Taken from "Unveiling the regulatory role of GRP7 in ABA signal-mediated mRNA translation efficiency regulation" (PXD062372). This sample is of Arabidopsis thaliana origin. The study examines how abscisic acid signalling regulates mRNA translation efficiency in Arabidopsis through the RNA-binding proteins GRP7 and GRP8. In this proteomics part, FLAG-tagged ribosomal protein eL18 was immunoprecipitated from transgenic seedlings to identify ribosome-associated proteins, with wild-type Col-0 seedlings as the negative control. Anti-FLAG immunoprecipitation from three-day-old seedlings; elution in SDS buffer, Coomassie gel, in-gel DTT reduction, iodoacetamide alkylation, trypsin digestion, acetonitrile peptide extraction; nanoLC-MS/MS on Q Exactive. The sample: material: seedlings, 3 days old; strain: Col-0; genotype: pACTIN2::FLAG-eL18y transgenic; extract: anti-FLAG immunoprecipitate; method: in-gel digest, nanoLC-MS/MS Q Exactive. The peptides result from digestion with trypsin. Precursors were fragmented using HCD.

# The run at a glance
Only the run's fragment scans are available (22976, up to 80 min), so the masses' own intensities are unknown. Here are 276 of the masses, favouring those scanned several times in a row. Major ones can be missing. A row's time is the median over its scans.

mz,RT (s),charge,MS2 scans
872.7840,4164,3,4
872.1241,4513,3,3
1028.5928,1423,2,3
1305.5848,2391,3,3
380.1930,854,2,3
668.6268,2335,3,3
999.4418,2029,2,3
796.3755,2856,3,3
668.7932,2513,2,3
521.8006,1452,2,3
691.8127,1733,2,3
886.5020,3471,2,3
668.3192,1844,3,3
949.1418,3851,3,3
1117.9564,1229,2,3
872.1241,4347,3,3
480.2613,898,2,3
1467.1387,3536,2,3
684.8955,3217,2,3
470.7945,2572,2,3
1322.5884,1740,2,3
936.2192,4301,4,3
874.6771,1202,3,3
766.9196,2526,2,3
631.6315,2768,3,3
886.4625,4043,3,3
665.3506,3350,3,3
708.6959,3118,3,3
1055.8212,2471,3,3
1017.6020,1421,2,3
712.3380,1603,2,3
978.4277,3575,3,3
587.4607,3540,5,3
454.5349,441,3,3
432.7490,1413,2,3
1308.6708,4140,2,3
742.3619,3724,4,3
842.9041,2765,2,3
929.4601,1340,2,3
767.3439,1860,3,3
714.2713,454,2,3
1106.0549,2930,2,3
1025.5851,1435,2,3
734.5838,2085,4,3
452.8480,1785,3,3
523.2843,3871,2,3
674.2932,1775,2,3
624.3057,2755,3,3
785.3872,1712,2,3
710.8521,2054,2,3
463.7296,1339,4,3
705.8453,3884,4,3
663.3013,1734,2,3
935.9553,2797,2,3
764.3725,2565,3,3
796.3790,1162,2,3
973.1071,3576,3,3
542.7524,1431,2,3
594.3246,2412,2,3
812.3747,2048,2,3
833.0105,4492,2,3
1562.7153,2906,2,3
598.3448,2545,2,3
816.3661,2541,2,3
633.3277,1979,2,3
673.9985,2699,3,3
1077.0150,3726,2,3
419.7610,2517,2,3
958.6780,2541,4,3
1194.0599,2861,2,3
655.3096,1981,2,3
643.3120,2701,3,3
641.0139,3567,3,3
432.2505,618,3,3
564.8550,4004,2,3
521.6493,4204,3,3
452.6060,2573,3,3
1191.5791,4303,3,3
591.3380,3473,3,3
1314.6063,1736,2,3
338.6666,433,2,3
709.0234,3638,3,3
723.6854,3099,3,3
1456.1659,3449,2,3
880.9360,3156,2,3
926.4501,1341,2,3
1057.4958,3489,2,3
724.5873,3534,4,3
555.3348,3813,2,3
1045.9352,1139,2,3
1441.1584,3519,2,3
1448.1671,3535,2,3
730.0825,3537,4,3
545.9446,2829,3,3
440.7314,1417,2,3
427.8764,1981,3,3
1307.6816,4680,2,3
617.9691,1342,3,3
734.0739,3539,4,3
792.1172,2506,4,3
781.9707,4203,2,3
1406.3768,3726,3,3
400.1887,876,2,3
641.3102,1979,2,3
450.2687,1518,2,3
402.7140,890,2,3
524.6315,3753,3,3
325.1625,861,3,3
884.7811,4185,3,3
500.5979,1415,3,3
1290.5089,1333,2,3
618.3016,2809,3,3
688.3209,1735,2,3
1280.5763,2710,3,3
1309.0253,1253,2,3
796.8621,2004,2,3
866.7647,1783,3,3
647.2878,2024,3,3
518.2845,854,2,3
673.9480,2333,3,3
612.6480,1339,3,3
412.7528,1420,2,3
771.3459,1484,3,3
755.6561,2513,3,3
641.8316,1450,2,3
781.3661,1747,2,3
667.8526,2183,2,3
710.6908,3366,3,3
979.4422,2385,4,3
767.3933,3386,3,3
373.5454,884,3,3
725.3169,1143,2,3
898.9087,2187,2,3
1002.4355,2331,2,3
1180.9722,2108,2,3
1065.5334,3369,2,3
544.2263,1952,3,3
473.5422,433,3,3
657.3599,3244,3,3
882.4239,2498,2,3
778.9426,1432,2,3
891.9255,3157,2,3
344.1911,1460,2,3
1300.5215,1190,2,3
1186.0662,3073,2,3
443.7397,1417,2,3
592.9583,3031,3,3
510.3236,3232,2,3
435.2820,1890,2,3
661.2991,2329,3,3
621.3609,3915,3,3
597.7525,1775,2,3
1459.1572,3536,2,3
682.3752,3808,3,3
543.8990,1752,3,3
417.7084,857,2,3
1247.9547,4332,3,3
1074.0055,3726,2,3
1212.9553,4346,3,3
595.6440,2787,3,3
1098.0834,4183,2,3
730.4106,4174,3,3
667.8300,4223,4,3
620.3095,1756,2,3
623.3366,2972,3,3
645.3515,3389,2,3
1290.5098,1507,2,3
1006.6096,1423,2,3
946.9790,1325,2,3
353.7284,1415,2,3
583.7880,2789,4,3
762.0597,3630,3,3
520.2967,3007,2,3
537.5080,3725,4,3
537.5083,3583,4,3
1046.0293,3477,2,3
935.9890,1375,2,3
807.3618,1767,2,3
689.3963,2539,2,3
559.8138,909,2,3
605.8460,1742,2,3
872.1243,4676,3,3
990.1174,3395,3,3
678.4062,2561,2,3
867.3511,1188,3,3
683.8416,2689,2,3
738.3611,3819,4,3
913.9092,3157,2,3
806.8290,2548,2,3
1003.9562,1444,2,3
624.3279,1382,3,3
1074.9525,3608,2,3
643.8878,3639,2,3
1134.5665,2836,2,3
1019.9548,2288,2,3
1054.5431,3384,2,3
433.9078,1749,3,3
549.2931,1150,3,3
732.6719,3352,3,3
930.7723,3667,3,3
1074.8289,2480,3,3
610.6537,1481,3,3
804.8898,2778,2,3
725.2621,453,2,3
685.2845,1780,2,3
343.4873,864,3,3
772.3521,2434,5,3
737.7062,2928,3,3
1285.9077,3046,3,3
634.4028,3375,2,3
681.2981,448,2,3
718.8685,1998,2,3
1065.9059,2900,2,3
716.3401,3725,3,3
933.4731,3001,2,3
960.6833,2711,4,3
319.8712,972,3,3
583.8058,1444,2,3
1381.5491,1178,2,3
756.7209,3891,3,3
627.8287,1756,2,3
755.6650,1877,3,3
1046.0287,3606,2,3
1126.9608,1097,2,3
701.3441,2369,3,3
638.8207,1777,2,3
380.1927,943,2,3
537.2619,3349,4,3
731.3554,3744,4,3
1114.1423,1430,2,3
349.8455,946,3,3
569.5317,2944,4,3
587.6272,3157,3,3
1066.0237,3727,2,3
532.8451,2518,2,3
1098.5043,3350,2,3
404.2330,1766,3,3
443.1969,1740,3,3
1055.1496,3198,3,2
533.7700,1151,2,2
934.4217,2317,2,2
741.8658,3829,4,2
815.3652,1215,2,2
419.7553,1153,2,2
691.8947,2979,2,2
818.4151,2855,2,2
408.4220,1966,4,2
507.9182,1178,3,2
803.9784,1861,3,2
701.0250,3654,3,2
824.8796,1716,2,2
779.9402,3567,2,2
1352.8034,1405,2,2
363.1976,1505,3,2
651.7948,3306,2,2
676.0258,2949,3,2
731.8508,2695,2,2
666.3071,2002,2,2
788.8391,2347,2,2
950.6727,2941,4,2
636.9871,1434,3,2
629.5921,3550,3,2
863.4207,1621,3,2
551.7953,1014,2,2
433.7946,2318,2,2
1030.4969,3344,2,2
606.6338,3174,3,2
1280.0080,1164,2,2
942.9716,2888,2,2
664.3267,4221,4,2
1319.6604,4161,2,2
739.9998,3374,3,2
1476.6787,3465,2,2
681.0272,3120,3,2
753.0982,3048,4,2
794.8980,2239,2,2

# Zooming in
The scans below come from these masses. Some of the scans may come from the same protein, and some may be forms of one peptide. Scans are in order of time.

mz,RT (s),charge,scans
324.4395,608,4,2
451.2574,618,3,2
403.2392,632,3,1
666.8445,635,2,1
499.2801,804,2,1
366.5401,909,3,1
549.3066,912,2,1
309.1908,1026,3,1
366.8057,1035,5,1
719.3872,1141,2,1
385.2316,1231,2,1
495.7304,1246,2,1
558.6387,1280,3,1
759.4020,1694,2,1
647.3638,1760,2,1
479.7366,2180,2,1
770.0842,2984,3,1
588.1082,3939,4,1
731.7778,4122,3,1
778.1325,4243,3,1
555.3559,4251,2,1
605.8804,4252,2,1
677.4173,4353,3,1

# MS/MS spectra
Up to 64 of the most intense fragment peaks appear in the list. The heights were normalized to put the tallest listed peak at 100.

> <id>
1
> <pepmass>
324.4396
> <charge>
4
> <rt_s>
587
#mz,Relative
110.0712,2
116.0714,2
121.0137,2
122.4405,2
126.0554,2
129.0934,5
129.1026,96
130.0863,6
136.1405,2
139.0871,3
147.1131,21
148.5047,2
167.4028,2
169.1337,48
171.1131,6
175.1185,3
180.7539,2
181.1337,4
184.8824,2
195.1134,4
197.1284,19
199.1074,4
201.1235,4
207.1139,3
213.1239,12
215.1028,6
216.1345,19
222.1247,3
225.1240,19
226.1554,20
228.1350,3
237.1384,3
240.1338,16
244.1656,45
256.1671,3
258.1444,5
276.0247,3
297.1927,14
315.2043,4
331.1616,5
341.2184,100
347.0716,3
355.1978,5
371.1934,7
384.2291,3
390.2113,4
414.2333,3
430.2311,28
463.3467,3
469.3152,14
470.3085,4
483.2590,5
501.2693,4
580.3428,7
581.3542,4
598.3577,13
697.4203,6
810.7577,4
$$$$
Peak annotations: 129.1026 y1-H2O | 130.0863 y1-NH3 | 147.1131 y1 | 169.1337 internal PV-CO | 171.1131 y3++ | 195.1134 internal PP | 197.1284 internal PV | 199.1074 b2-NH3 | 215.1028 internal VD | 216.1345 b2 | 226.1554 y2-H2O | 240.1338 internal EK-H2O | 244.1656 y2 | 258.1444 internal EK | 297.1927 b3-H2O | 315.2043 b3 | 341.2184 y3 | 355.1978 internal EKP | 414.2333 internal KVDA | 430.2311 b4 | 469.3152 y4 | 483.2590 b5-H2O | 501.2693 b5 | 580.3428 y5-H2O | 598.3577 y5 | 697.4203 y6
Interpretation: SKVDAPVEKPPK
Match confidence: near certain
Other possibilities: none

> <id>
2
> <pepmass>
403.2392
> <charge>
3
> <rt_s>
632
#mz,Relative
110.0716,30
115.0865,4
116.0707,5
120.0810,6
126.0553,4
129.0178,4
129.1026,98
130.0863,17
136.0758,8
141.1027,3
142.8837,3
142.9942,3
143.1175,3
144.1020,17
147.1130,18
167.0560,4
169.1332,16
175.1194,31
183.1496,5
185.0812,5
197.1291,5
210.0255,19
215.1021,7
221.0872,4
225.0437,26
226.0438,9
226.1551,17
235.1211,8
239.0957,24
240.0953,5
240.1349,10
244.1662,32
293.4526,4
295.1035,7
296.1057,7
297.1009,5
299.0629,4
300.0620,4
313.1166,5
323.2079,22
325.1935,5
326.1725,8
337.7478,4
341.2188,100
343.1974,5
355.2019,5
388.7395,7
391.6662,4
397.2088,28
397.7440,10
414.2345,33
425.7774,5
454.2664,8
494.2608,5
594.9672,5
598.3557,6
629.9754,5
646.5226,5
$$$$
Relative to scan 1, this peptide measures about 87.03 Da lighter. Recurring here: that scan's y1, y2, y3 and y5. Moved by the same mass: scan 1's b4 to 343.1974 (b3 here), b5 to 414.2345 (b4 here).
Peak annotations: 129.1026 y1-H2O | 130.0863 y1-NH3 | 147.1130 y1 | 226.1551 y2-H2O | 244.1662 y2 | 323.2079 y3-H2O | 326.1725 b3-NH3 | 341.2188 y3 | 343.1974 b3 | 388.7395 y7-H2O++ | 397.2088 b4-NH3 | 397.7440 y7++ | 414.2345 b4 | 454.2664 internal PVEK | 494.2608 b5-NH3 | 598.3557 y5
Interpretation: KVDAPVEKPPK
Match confidence: near certain
Other possibilities: none

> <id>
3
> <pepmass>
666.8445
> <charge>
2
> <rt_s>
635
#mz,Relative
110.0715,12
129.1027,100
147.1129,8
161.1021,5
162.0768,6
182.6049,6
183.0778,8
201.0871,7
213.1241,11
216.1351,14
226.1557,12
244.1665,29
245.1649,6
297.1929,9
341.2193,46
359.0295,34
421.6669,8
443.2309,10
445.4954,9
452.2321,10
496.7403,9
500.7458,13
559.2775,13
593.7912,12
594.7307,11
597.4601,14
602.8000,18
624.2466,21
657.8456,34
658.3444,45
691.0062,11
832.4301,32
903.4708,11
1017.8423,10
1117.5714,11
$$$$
Against scan 1, this peptide measures about 37.95 Da heavier. The peaks in common include that scan's b2, y1, y2 and y3.
Peak annotations: 129.1027 y1-H2O | 147.1129 y1 | 216.1351 b2 | 226.1557 y2-H2O | 244.1665 y2 | 297.1929 b3-H2O | 341.2193 y3 | 443.2309 y8-H2O++ | 452.2321 y8++ | 496.7403 b9++ | 500.7458 y9-H2O++ | 559.2775 y10++ | 593.7912 b11++ | 657.8456 p-H2O++ | 658.3444 p-NH3++ | 832.4301 y7 | 903.4708 y8 | 1117.5714 y10
Interpretation: SKVDAPVEKPPK + a calcium ion in place of two protons (+37.947 Da) (site open)
Match confidence: very likely
Other possibilities: none

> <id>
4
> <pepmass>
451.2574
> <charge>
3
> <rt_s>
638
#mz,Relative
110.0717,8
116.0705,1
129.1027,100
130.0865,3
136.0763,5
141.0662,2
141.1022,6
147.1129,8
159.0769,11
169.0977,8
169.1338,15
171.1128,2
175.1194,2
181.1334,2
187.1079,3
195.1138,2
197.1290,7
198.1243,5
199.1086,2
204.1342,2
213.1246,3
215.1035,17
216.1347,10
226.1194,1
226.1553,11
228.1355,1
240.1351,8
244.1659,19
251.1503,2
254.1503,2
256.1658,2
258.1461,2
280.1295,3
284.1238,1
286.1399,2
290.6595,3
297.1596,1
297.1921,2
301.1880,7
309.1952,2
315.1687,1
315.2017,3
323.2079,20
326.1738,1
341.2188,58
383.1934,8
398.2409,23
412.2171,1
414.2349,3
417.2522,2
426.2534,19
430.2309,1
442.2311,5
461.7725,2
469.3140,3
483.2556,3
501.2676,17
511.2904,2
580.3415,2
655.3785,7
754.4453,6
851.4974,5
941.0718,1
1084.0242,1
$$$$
Compared with scan 1, the neutral mass is about 57.02 Da heavier. Recurring here: scan 1's b3, b4, b5, y1, y2, y3, y3++ and y4. Shifted by that mass: that scan's y5 to 655.3785, y6 to 754.4453.
Peak annotations: 129.1027 y1-H2O | 130.0865 y1-NH3 | 147.1129 y1 | 171.1128 y3++ | 198.1243 b2-H2O | 199.1086 b2-NH3 | 216.1347 b2 | 226.1553 y2-H2O | 244.1659 y2 | 284.1238 internal DAP | 286.1399 internal VDA | 290.6595 b6-H2O++ | 297.1921 b3-H2O | 315.2017 b3 | 323.2079 y3-H2O | 341.2188 y3 | 383.1934 internal PVE[Carbamidomethyl] | 412.2171 b4-H2O | 414.2349 internal VE[Carbamidomethyl]K | 417.2522 y7-H2O++ | 426.2534 y7++ | 430.2309 b4 | 442.2311 b8++ | 461.7725 y8++ | 469.3140 y4 | 483.2556 b5-H2O | 501.2676 b5 | 511.2904 internal PVE[Carbamidomethyl]K | 655.3785 y5 | 754.4453 y6 | 851.4974 y7
Interpretation: SKVDAPVE[Carbamidomethyl]KPPK
Match confidence: very likely
Other possibilities: none

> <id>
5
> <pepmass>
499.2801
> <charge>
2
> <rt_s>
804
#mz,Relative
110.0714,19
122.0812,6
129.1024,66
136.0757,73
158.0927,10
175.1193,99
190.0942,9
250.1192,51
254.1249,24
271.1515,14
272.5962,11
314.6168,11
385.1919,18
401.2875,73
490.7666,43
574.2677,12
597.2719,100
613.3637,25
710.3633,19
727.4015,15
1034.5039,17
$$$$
Peak annotations: 158.0927 y1-NH3 | 175.1193 y1 | 254.1249 b2-NH3 | 271.1515 b2 | 385.1919 b3 | 401.2875 y3 | 490.7666 p-NH3++ | 597.2719 b5 | 613.3637 y5 | 710.3633 b6 | 727.4015 y6
Interpretation: NRNPDLIR
Match confidence: near certain
Other possibilities: none

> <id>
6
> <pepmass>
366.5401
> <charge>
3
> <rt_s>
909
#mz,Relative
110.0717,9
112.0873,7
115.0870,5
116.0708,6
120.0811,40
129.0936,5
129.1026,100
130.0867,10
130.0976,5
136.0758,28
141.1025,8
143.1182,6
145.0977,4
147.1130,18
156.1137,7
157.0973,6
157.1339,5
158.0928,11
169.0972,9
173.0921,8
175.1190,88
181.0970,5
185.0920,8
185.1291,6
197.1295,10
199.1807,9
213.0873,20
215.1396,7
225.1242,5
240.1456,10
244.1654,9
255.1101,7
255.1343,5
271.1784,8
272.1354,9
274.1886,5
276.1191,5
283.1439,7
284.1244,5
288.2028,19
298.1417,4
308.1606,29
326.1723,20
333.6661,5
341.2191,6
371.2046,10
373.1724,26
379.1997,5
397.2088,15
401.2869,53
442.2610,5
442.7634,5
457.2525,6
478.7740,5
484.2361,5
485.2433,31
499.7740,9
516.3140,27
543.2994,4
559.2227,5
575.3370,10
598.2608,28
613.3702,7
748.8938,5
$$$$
Compared with scan 5, this peptide measures about 100.05 Da heavier. The peaks in common include scan 5's y1, y3 and y5. Moved by the same mass: scan 5's b2 to 371.2046 (b3 here), b3 to 485.2433 (b4 here).
Peak annotations: 112.0873 imm(R-NH3) | 158.0928 y1-NH3 | 175.1190 y1 | 271.1784 y2-NH3 | 283.1439 b5-NH3++ | 288.2028 y2 | 326.1723 internal PDL | 371.2046 b3 | 401.2869 y3 | 442.2610 y7++ | 442.7634 y7++ M+1 | 457.2525 a4 | 485.2433 b4 | 499.7740 y8++ | 516.3140 y4 | 613.3702 y5
Interpretation: VN[Deamidated]RNPDLIR
Match confidence: very likely
Other possibilities: none

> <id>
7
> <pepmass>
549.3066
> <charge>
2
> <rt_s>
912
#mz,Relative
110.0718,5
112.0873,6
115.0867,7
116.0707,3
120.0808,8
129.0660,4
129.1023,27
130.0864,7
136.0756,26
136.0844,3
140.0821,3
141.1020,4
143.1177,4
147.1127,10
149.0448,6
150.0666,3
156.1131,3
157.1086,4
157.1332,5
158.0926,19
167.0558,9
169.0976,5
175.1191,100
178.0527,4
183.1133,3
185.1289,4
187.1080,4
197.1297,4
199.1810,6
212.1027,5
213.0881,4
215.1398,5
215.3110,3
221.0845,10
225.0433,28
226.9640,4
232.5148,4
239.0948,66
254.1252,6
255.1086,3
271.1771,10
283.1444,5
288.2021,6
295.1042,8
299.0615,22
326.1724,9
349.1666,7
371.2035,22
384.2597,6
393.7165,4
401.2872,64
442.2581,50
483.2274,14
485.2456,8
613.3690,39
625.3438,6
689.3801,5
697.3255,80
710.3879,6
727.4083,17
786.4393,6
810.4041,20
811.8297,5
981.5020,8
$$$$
Same neutral mass as scan 6, at another charge and at about the same time. The peaks in common include scan 6's b3, b4, y1, y2, y3, y5 and y7++.
Peak annotations: 112.0873 imm(R-NH3) | 157.1086 y1-H2O | 158.0926 y1-NH3 | 175.1191 y1 | 187.1080 a2 | 212.1027 internal NP | 213.0881 internal PD | 271.1771 y2-NH3 | 288.2021 y2 | 326.1724 internal PDL | 349.1666 b6++ | 371.2035 b3 | 384.2597 y3-NH3 | 401.2872 y3 | 442.2581 y7++ | 483.2274 internal N[Deamidated]RNP | 485.2456 b4 | 613.3690 y5 | 697.3255 b6 | 710.3879 y6-NH3 | 727.4083 y6 | 810.4041 b7 | 981.5020 y8-NH3
Interpretation: VN[Deamidated]RNPDLIR
Match confidence: near certain
Other possibilities: none

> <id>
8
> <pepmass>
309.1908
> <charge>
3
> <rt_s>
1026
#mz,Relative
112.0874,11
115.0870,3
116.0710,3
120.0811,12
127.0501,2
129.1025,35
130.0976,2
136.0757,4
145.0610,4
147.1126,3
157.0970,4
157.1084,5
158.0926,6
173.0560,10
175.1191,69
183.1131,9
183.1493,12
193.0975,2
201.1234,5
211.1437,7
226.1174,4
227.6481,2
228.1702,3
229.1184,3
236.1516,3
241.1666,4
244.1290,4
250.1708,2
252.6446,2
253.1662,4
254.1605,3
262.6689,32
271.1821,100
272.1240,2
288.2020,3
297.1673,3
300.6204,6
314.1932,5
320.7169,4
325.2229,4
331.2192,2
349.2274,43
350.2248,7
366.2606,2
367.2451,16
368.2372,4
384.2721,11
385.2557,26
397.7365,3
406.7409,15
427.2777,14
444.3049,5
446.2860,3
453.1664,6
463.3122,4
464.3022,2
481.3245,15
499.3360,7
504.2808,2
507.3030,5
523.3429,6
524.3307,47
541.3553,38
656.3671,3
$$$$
Peak annotations: 112.0874 imm(R-NH3) | 129.1025 internal GV-CO | 145.0610 internal N[Deamidated]G-CO | 157.0970 internal GV | 157.1084 y1-H2O | 158.0926 y1-NH3 | 173.0560 internal N[Deamidated]G | 175.1191 y1 | 183.1493 internal PL-CO | 201.1234 a2 | 211.1437 internal PL | 229.1184 b2 | 262.6689 y4-NH3++ | 271.1821 y4++ | 272.1240 internal N[Deamidated]GV | 314.1932 y2-NH3 | 320.7169 y5++ | 331.2192 y2 | 349.2274 y6++ | 367.2451 internal PLR | 406.7409 y7++ | 427.2777 y3-NH3 | 444.3049 y3 | 523.3429 y4-H2O | 524.3307 y4-NH3 | 541.3553 y4
Interpretation: IN[Deamidated]GVPLRR
Match confidence: near certain
Other possibilities: none

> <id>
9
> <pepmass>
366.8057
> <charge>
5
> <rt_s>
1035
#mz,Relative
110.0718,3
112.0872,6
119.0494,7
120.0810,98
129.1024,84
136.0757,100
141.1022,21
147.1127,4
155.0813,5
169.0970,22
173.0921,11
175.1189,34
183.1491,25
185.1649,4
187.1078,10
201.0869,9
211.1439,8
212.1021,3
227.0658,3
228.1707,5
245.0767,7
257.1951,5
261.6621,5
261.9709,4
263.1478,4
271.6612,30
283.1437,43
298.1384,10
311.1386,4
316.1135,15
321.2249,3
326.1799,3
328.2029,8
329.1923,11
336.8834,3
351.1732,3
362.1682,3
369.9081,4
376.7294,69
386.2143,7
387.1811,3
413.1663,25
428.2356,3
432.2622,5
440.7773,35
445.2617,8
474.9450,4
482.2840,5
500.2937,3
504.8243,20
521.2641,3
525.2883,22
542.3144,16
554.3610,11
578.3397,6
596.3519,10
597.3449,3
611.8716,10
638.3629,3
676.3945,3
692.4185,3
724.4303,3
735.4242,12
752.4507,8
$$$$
Peak annotations: 112.0872 imm(R-NH3) | 120.0810 imm(F) | 136.0757 imm(Y) | 141.1022 internal PA-CO | 169.0970 internal PA | 173.0921 internal AE-CO | 175.1189 y1 | 183.1491 internal PL-CO | 201.0869 internal AE | 211.1439 internal PL | 212.1021 internal PN | 227.0658 internal ED-H2O | 228.1707 internal VK | 245.0767 internal ED | 257.1951 internal KK | 263.1478 y4-NH3++ | 271.6612 y4++ | 283.1437 a2 | 298.1384 internal PAE | 311.1386 b2 | 316.1135 internal AED | 328.2029 y5++ | 336.8834 y8+++ | 369.9081 y9+++ | 376.7294 y6++ | 413.1663 internal PAED | 428.2356 y3-NH3 | 432.2622 y7-NH3++ | 440.7773 y7++ | 445.2617 y3 | 474.9450 y12+++ | 504.8243 y8++ | 525.2883 y4-NH3 | 542.3144 y4 | 554.3610 y9++ | 578.3397 internal PLPNR | 611.8716 y10++ | 676.3945 y11++ | 735.4242 y6-NH3 | 752.4507 y6
Interpretation: FYPAEDVKKPLPNRR
Match confidence: near certain
Other possibilities: none

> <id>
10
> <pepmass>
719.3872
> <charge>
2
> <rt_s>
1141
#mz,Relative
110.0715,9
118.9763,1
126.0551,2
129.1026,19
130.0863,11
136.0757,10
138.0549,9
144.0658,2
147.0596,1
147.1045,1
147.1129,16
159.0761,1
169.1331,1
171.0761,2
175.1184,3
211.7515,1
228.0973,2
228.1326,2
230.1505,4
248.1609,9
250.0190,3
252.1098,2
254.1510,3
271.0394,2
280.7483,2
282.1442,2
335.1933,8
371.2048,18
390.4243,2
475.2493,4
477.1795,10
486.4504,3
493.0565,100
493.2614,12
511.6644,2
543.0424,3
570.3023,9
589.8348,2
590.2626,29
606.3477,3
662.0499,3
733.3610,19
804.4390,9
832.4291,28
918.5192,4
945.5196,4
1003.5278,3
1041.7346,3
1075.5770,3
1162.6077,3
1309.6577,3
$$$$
Peak annotations: 129.1026 y1-H2O | 130.0863 y1-NH3 | 136.0757 imm(Y) | 147.1129 y1 | 230.1505 y2-H2O | 248.1609 y2 | 335.1933 y3 | 371.2048 b3 | 475.2493 y5-H2O | 493.2614 y5 | 570.3023 b5 | 606.3477 y6 | 733.3610 b6 | 804.4390 a7 | 832.4291 b7 | 945.5196 b8
Interpretation: RVN[Deamidated]QAYVIGTSTK
Match confidence: near certain
Other possibilities: none

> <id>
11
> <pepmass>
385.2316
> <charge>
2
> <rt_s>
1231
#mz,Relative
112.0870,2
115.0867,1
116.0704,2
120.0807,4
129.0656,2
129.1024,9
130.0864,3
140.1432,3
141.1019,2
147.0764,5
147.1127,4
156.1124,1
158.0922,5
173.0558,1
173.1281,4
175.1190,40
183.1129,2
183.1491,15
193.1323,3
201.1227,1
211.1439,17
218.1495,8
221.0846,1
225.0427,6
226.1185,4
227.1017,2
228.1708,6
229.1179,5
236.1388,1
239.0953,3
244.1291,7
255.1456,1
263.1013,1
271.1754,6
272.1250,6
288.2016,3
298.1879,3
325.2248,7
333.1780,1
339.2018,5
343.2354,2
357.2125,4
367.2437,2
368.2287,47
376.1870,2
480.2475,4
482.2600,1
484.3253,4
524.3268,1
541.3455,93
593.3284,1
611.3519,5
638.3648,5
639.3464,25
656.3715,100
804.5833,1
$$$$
Relative to scan 8, this peptide measures about 156.10 Da lighter. The peaks in common include scan 8's b2 and y1. Shifted by that mass, divided by the ion's charge: scan 8's y3 to 288.2016 (y2 here), y6++ to 271.1754 (y5++ here).
Peak annotations: 112.0870 imm(R-NH3) | 158.0922 y1-NH3 | 173.0558 internal N[Deamidated]G | 175.1190 y1 | 183.1491 internal PL-CO | 201.1227 a2 | 211.1439 internal PL | 229.1179 b2 | 271.1754 y5++ | 272.1250 internal N[Deamidated]GV | 288.2016 y2 | 367.2437 y3-H2O | 368.2287 y3-NH3 | 482.2600 b5 | 484.3253 y4 | 541.3455 y5 | 639.3464 y6-NH3 | 656.3715 y6
Interpretation: IN[Deamidated]GVPLR
Match confidence: near certain
Other possibilities: none

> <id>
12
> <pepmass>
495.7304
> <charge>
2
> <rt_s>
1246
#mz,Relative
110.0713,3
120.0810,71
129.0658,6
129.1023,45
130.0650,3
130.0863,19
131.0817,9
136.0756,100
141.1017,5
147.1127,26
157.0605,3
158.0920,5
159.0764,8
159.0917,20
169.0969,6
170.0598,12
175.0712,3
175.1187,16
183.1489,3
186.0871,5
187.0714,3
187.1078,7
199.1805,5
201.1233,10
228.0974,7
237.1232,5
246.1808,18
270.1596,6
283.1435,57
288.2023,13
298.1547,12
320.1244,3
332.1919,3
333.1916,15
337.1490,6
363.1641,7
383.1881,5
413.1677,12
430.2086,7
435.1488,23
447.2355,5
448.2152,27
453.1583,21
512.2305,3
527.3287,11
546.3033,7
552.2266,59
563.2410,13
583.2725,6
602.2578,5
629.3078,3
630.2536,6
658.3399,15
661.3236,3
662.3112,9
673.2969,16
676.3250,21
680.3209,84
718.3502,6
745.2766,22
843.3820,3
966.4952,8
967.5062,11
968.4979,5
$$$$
Peak annotations: 120.0810 imm(F) | 129.1023 y1-H2O | 130.0863 y1-NH3 | 136.0756 imm(Y) | 141.1017 internal PA-CO | 147.1127 y1 | 169.0969 internal PA | 246.1808 y2 | 283.1435 a2 | 383.1881 y3 | 435.1488 internal PAED[Cation:Na] | 512.2305 y4 | 583.2725 y5 | 662.3112 y6-H2O | 680.3209 y6 | 745.2766 b6 | 843.3820 y7
Interpretation: FYPAEDVK + a sodium ion in place of a proton (+21.982 Da) (site open)
Match confidence: very likely
Other possibilities: none

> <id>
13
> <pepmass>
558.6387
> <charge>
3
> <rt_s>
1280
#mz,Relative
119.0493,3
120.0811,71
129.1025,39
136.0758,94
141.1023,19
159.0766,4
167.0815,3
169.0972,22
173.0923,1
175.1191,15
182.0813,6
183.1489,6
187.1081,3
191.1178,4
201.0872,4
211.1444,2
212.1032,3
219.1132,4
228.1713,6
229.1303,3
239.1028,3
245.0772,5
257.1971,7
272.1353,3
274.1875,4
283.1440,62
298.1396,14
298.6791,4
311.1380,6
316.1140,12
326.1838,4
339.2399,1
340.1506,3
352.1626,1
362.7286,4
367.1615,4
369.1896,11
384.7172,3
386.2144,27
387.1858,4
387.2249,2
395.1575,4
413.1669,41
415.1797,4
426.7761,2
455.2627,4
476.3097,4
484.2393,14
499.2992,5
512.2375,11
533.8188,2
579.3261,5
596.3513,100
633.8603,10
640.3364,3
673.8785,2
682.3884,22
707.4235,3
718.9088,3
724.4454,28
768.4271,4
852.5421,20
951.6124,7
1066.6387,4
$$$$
Compared with scan 9, the neutral mass is about 156.10 Da lighter. Recurring here: that scan's b2 and y1. Moved by the same mass, divided by the ion's charge: scan 9's y4 to 386.2144 (y3 here), y6 to 596.3513 (y5 here), y6++ to 298.6791 (y5++ here), y7++ to 362.7286 (y6++ here), y8++ to 426.7761 (y7++ here).
Peak annotations: 120.0811 imm(F) | 136.0758 imm(Y) | 141.1023 internal PA-CO | 169.0972 internal PA | 173.0923 internal AE-CO | 175.1191 y1 | 183.1489 internal PL-CO | 201.0872 internal AE | 211.1444 internal PL | 212.1032 internal PN | 228.1713 internal VK | 245.0772 internal ED | 257.1971 internal KK | 272.1353 y2-NH3 | 283.1440 a2 | 298.1396 internal PAE | 298.6791 y5++ | 311.1380 b2 | 316.1140 internal AED | 339.2399 internal KPL | 362.7286 y6++ | 369.1896 y3-NH3 | 386.2144 y3 | 413.1669 internal PAED | 415.1797 internal AEDV | 426.7761 y7++ | 455.2627 y12+++ | 476.3097 y8++ | 499.2992 y4 | 512.2375 internal PAEDV | 533.8188 y9++ | 579.3261 y5-NH3 | 596.3513 y5 | 633.8603 y11++ | 673.8785 y12-NH3++ | 682.3884 y12++ | 707.4235 y6-NH3 | 724.4454 y6 | 852.5421 y7 | 951.6124 y8 | 1066.6387 y9
Interpretation: FYPAEDVKKPLPNR
Match confidence: near certain
Other possibilities: none

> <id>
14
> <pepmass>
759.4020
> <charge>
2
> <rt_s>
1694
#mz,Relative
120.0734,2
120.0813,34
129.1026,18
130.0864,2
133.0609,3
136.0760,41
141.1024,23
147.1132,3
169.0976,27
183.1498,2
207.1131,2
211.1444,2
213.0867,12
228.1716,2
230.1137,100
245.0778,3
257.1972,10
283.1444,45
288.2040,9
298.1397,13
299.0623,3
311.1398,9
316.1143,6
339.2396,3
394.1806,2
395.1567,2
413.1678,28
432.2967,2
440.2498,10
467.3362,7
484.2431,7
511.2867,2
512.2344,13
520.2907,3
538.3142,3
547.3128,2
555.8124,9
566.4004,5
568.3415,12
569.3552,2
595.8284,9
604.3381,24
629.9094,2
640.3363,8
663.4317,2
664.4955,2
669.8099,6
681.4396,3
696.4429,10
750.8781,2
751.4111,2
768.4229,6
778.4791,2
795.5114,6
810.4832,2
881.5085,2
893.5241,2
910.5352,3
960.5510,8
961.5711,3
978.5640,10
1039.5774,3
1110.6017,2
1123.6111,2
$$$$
Relative to scan 13, the neutral mass is about 156.10 Da lighter. The peaks in common include that scan's b2. Moved by the same mass: scan 13's y3 to 230.1137 (y2 here), y5 to 440.2498 (y4 here), y6 to 568.3415 (y5 here), y7 to 696.4429 (y6 here), y8 to 795.5114 (y7 here).
Peak annotations: 120.0813 imm(F) | 133.0609 y1 | 136.0760 imm(Y) | 141.1024 internal PA-CO | 169.0976 internal PA | 183.1498 internal PL-CO | 211.1444 internal PL | 213.0867 y2-NH3 | 228.1716 internal VK | 230.1137 y2 | 245.0778 internal ED | 257.1972 internal KK | 283.1444 a2 | 298.1397 internal PAE | 311.1398 b2 | 316.1143 internal AED | 339.2396 internal KPL | 413.1678 internal PAED | 440.2498 y4 | 467.3362 internal KKPL | 511.2867 y9-H2O++ | 512.2344 internal PAEDV | 520.2907 y9++ | 555.8124 y10++ | 568.3415 y5 | 595.8284 y11-NH3++ | 604.3381 y11++ | 696.4429 y6 | 778.4791 y7-NH3 | 795.5114 y7 | 910.5352 y8 | 1039.5774 y9
Interpretation: FYPAEDVKKPLPN
Match confidence: near certain
Other possibilities: none

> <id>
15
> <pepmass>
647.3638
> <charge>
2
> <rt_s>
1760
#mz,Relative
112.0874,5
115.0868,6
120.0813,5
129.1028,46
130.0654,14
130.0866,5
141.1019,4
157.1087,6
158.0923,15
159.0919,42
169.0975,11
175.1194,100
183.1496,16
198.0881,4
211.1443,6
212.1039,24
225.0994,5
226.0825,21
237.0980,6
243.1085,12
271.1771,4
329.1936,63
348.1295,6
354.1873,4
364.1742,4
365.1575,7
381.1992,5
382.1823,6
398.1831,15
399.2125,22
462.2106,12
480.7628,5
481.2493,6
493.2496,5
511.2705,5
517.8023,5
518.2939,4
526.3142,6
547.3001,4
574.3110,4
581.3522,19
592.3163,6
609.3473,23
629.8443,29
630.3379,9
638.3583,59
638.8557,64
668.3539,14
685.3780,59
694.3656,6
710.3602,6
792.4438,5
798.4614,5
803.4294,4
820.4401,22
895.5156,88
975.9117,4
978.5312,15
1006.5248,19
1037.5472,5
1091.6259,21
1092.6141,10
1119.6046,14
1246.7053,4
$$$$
Peak annotations: 112.0874 imm(R-NH3) | 157.1087 y1-H2O | 158.0923 y1-NH3 | 159.0919 imm(W) | 175.1194 y1 | 183.1496 internal PI-CO | 211.1443 internal PI | 212.1039 internal PN | 225.0994 b2-H2O | 226.0825 b2-NH3 | 243.1085 b2 | 271.1771 y2-NH3 | 381.1992 b3-H2O | 382.1823 b3-NH3 | 398.1831 internal PNW | 399.2125 b3 | 511.2705 internal IPNW | 517.8023 y8-NH3++ | 526.3142 y8++ | 581.3522 a5 | 592.3163 b5-NH3 | 609.3473 b5 | 638.3583 p-H2O++ | 638.8557 p-NH3++ | 668.3539 y5-NH3 | 685.3780 y5 | 792.4438 a7 | 798.4614 y6 | 820.4401 b7 | 895.5156 y7 | 978.5312 a8 | 1006.5248 b8 | 1119.6046 b9
Interpretation: QNRPIPNWIR
Match confidence: near certain
Other possibilities: none

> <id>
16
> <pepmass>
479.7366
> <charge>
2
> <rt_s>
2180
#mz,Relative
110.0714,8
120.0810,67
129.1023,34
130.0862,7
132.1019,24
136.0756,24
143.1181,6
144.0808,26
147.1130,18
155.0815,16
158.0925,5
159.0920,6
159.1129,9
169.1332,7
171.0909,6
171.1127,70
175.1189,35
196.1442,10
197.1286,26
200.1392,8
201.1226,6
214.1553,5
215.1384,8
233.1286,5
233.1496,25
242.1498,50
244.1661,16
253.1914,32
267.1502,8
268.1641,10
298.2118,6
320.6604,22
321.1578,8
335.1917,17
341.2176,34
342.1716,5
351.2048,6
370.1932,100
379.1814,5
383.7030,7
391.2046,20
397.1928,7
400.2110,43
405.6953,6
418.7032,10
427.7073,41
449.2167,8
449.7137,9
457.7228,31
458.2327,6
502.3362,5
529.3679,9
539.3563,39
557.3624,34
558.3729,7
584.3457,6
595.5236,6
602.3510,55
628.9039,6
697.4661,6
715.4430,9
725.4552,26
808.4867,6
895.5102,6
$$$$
Peak annotations: none made
Interpretation: unknown

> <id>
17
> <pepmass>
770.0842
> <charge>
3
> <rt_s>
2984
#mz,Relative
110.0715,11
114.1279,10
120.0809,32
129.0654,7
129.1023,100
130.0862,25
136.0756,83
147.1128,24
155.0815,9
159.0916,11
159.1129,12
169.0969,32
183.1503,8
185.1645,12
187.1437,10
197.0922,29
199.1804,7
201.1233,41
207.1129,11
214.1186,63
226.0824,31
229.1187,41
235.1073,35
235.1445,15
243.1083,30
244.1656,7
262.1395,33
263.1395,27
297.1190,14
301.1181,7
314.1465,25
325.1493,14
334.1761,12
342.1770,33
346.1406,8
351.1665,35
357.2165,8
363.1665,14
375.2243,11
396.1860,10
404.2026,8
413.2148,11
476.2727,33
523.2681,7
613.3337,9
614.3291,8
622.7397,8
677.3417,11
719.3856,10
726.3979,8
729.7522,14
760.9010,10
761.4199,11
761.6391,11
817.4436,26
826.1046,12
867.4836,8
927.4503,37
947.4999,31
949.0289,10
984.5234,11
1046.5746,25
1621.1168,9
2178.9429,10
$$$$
Peak annotations: 129.1023 y1-H2O | 130.0862 y1-NH3 | 136.0756 imm(Y) | 147.1128 y1 | 197.0922 b2-NH3 | 214.1186 b2 | 262.1395 y2 | 314.1465 internal NQA | 325.1493 b3-NH3 | 334.1761 internal AYV | 342.1770 b3 | 357.2165 y3-H2O | 363.1665 internal QAY | 375.2243 y3 | 396.1860 b4-NH3 | 413.2148 b4 | 476.2727 y4 | 719.3856 y7 | 817.4436 y16++ | 947.4999 y9 | 1046.5746 y10
Interpretation: VNQAYVIGTSTKVDISGVTLDK
Match confidence: near certain
Other possibilities: none

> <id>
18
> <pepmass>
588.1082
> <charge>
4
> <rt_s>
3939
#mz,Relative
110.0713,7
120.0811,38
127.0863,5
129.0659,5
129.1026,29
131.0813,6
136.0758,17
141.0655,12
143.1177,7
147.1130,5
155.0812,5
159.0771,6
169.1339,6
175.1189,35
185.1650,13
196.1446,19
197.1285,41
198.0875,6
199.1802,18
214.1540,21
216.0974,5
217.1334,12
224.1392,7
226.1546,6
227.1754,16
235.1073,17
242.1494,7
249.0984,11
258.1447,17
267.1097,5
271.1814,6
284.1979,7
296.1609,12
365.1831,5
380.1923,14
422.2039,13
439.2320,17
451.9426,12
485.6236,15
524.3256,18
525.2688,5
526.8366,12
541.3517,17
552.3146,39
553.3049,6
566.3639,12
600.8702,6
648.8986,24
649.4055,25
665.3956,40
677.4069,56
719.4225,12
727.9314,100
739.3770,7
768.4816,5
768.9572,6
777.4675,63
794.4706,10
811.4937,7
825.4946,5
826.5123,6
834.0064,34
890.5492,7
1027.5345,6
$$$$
Relative to scan 8, this peptide measures about 1423.85 Da heavier. The peaks in common include scan 8's y1, y4 and y4++.
Peak annotations: 120.0811 imm(F) | 127.0863 internal GP-CO | 131.0813 internal AS-CO | 141.0655 internal AS-H2O | 155.0812 internal GP | 159.0771 internal AS | 169.1339 internal VP-CO | 175.1189 y1 | 197.1285 internal VP | 198.0875 internal ASG-H2O | 199.1802 internal LL-CO | 214.1540 a2 | 216.0974 internal ASG | 224.1392 b2-H2O | 227.1754 internal LL | 242.1494 b2 | 258.1447 internal SGL | 271.1814 y4++ | 284.1979 internal GLL | 296.1609 b3-NH3 | 439.2320 b5-H2O | 451.9426 y12+++ | 485.6236 y13+++ | 524.3256 y4-NH3 | 526.8366 y9++ | 541.3517 y4 | 552.3146 b6-H2O | 648.8986 y11++ | 649.4055 y11++ M+1 | 665.3956 b7-H2O | 677.4069 y12++ | 719.4225 y13-NH3++ | 727.9314 y13++ | 768.9572 y14-NH3++ | 777.4675 y14++ | 811.4937 y7 | 825.4946 y15-NH3++ | 834.0064 y15++ | 890.5492 y16++
Interpretation: QLASGLLLVTGPFKINGVPLRR
Match confidence: near certain
Other possibilities: none

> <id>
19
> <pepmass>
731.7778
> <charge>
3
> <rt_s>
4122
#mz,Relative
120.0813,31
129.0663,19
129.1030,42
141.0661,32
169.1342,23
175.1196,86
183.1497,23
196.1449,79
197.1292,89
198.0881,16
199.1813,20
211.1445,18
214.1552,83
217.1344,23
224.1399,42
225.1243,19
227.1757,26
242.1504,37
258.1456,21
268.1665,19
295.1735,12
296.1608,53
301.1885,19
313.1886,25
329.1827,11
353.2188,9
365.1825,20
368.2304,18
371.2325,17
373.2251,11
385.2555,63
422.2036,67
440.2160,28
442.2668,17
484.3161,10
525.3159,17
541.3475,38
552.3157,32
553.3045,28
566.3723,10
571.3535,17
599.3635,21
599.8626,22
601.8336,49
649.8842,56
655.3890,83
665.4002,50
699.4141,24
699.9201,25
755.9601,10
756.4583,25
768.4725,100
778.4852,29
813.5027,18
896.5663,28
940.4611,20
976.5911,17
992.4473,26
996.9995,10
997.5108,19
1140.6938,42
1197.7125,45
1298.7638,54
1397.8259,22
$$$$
Relative to scan 18, this peptide measures about 156.09 Da lighter. Recurring here: that scan's b2 and y1. Moved by the same mass, divided by the ion's charge: that scan's y4 to 385.2555 (y3 here), y7 to 655.3890 (y6 here), y12++ to 599.3635 (y11++ here), y13++ to 649.8842 (y12++ here), y14++ to 699.4141 (y13++ here).
Peak annotations: 120.0813 imm(F) | 169.1342 internal VP-CO | 175.1196 y1 | 183.1497 internal PL-CO | 197.1292 internal VP | 199.1813 internal LL-CO | 211.1445 internal PL | 214.1552 a2 | 224.1399 b2-H2O | 225.1243 b2-NH3 | 227.1757 internal LL | 242.1504 b2 | 258.1456 internal SGL | 295.1735 b3-H2O | 296.1608 b3-NH3 | 313.1886 b3 | 329.1827 internal LASG | 368.2304 y3-NH3 | 371.2325 internal SGLL | 373.2251 internal PFK | 385.2555 y3 | 440.2160 b5-NH3 | 541.3475 y5 | 552.3157 b6-H2O | 553.3045 b6-NH3 | 599.3635 y11++ | 599.8626 y11++ M+1 | 649.8842 y12++ | 655.3890 y6 | 665.4002 b7-H2O | 699.4141 y13++ | 699.9201 y13++ M+1 | 755.9601 y14++ | 768.4725 y7 | 778.4852 b8-H2O | 896.5663 y8 | 976.5911 y19++ | 1140.6938 y10 | 1197.7125 y11 | 1298.7638 y12 | 1397.8259 y13
Interpretation: QLASGLLLVTGPFKINGVPLR
Match confidence: near certain
Other possibilities: none

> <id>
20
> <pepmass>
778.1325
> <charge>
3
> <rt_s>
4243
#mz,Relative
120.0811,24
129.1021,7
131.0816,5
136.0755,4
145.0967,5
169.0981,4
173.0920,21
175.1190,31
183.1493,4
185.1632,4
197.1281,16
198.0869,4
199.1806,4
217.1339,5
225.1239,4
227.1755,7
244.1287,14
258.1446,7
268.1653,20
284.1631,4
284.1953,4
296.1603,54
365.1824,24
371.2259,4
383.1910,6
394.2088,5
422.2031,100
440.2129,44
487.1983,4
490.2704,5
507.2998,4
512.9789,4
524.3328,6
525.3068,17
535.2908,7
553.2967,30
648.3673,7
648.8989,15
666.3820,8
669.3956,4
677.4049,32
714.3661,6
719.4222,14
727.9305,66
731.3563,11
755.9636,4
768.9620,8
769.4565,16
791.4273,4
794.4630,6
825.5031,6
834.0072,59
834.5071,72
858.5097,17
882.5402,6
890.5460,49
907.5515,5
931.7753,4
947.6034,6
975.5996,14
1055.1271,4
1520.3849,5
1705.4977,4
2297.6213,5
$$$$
Relative to scan 18, the neutral mass is about 17.03 Da lighter. Shared peaks include scan 18's y1, y11++, y12++, y13++, y15++ and y16++. Shifted by that mass: that scan's b2 to 225.1239.
Peak annotations: 120.0811 imm(F) | 175.1190 y1 | 197.1281 a2 | 199.1806 internal LL-CO | 225.1239 b2 | 227.1755 internal LL | 258.1446 internal SGL | 268.1653 a3 | 284.1953 internal GLL | 296.1603 b3 | 365.1824 b4-H2O | 371.2259 internal SGLL | 383.1910 b4 | 422.2031 b5-H2O | 440.2129 b5 | 524.3328 y4-NH3 | 535.2908 b6-H2O | 553.2967 b6 | 648.3673 b7-H2O | 648.8989 y11++ | 666.3820 b7 | 677.4049 y12++ | 719.4222 y13-NH3++ | 727.9305 y13++ | 768.9620 y14-NH3++ | 794.4630 y7-NH3 | 825.5031 y15-NH3++ | 834.0072 y15++ | 834.5071 y15++ M+1 | 890.5460 y16++ | 907.5515 y8-NH3 | 975.5996 y18++
Interpretation: [Gln->pyro-Glu]-QLASGLLLVTGPFKINGVPLRR
Match confidence: very likely
Other possibilities: none

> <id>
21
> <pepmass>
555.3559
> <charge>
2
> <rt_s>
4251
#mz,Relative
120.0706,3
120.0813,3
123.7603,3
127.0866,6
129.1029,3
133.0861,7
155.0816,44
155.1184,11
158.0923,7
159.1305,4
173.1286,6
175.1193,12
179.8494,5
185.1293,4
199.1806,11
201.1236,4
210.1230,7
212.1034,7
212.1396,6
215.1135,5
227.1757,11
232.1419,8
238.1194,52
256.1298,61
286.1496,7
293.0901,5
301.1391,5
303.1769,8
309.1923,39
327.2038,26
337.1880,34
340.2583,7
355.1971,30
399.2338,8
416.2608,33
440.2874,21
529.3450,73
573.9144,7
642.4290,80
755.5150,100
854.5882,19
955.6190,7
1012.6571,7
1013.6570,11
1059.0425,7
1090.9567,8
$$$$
Peak annotations: 127.0866 a2 | 155.0816 b2 | 158.0923 y1-NH3 | 173.1286 internal TV-CO | 175.1193 y1 | 185.1293 internal LA | 199.1806 internal LI-CO | 201.1236 internal TV | 215.1135 y2-NH3 | 227.1757 internal LI | 232.1419 y2 | 238.1194 b3-H2O | 256.1298 b3 | 286.1496 y3-NH3 | 303.1769 y3 | 327.2038 a4 | 337.1880 b4-H2O | 340.2583 internal LII | 355.1971 b4 | 399.2338 y4-NH3 | 416.2608 y4 | 529.3450 y5 | 642.4290 y6 | 755.5150 y7 | 854.5882 y8 | 955.6190 y9 | 1012.6571 y10
Interpretation: PGTVLIILAGR
Match confidence: near certain
Other possibilities: none

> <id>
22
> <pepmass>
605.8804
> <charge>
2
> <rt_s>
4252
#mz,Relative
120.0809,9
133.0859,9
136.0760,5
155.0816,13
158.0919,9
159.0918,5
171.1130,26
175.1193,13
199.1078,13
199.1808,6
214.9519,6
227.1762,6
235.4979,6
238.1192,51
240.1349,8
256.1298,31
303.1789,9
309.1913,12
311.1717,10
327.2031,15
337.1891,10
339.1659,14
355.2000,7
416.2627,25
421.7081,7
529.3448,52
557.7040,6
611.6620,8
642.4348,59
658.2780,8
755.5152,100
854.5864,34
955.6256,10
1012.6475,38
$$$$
Relative to scan 21, this peptide measures about 101.05 Da heavier. Shared peaks include scan 21's y3, y4, y5, y6, y7, y8, y9 and y10. Moved by the same mass: that scan's b2 to 256.1298 (b3 here).
Peak annotations: 155.0816 internal PG | 158.0919 y1-NH3 | 171.1130 a2 | 175.1193 y1 | 199.1078 b2 | 199.1808 internal LI-CO | 227.1762 internal LI | 238.1192 b3-H2O | 256.1298 b3 | 303.1789 y3 | 339.1659 b4-H2O | 355.2000 internal PGTV | 416.2627 y4 | 529.3448 y5 | 642.4348 y6 | 755.5152 y7 | 854.5864 y8 | 955.6256 y9 | 1012.6475 y10
Interpretation: TPGTVLIILAGR
Match confidence: near certain
Other possibilities: none

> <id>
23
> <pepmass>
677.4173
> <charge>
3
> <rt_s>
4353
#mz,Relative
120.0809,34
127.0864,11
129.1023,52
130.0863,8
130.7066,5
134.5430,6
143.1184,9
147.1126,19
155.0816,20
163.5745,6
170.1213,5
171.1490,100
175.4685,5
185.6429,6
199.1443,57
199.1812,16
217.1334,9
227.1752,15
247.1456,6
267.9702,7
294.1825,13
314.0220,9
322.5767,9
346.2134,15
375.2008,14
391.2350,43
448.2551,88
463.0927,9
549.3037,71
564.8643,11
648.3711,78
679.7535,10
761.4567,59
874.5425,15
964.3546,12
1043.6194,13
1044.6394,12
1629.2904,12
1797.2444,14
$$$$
Peak annotations: 120.0809 imm(F) | 127.0864 internal GP-CO | 129.1023 y1-H2O | 130.0863 y1-NH3 | 147.1126 y1 | 155.0816 internal GP | 171.1490 a2 | 199.1443 b2 | 199.1812 internal LL-CO | 227.1752 internal LL | 247.1456 internal VF | 294.1825 y2 | 346.2134 b3 | 391.2350 y3 | 448.2551 y4 | 549.3037 y5 | 648.3711 y6 | 761.4567 y7 | 874.5425 y8 | 1043.6194 b10 | 1044.6394 y10
Interpretation: VVFLKQLASGLLLVTGPFK
Match confidence: near certain
Other possibilities: none

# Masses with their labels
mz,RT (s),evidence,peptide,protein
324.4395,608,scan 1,SKVDAPVEKPPK,RPL6B (or a close relative)
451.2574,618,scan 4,SKVDAPVE[Carbamidomethyl]KPPK,RPL6B (or a close relative)
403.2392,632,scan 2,KVDAPVEKPPK,RPL6B (or a close relative)
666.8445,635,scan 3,SKVDAPVEKPPK with a calcium ion in place of two protons (+37.947 Da); the site is not settled,RPL6B (or a close relative)
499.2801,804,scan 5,NRNPDLIR,RPL6B (or a close relative)
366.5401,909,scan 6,VN[Deamidated]RNPDLIR,RPL6B (or a close relative)
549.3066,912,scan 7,VN[Deamidated]RNPDLIR,RPL6B (or a close relative)
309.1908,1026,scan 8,IN[Deamidated]GVPLRR,RPL6B (or a close relative)
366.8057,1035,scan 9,FYPAEDVKKPLPNRR,RPL6B (or a close relative)
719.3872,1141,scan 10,RVN[Deamidated]QAYVIGTSTK,RPL6B (or a close relative)
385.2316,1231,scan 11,IN[Deamidated]GVPLR,RPL6B (or a close relative)
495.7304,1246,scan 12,"FYPAEDVK, carrying a sodium ion in place of a proton (+21.982 Da) at an undetermined site",RPL6B (or a close relative)
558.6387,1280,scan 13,FYPAEDVKKPLPNR,RPL6B (or a close relative)
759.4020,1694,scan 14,FYPAEDVKKPLPN,RPL6B (or a close relative)
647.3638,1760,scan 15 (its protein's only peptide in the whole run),QNRPIPNWIR,RPL39B (rests on one peptide)
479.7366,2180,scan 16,unlabelled,-
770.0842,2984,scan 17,VNQAYVIGTSTKVDISGVTLDK,RPL6B (or a close relative)
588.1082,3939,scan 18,QLASGLLLVTGPFKINGVPLRR,RPL6B (or a close relative)
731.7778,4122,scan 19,QLASGLLLVTGPFKINGVPLR,RPL6B (or a close relative)
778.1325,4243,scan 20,[Gln->pyro-Glu]-QLASGLLLVTGPFKINGVPLRR,RPL6B (or a close relative)
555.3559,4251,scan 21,PGTVLIILAGR,RPL6B (or a close relative)
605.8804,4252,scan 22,TPGTVLIILAGR,RPL6B (or a close relative)
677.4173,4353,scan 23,VVFLKQLASGLLLVTGPFK,RPL6B (or a close relative)

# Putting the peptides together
- Scans 1, 2, 3, 4, 5, 6, 7, 8, 9, 10, 11, 12, 13, 14, 17, 18, 19, 20, 21, 22 and 23: 17 peptides of Large ribosomal subunit protein eL6y (RPL6B, Q9C9C6). These scans cover residues 10-18, 52-78, 90-101 and 107-155 of its 233 residues. Each could also come from a close relative.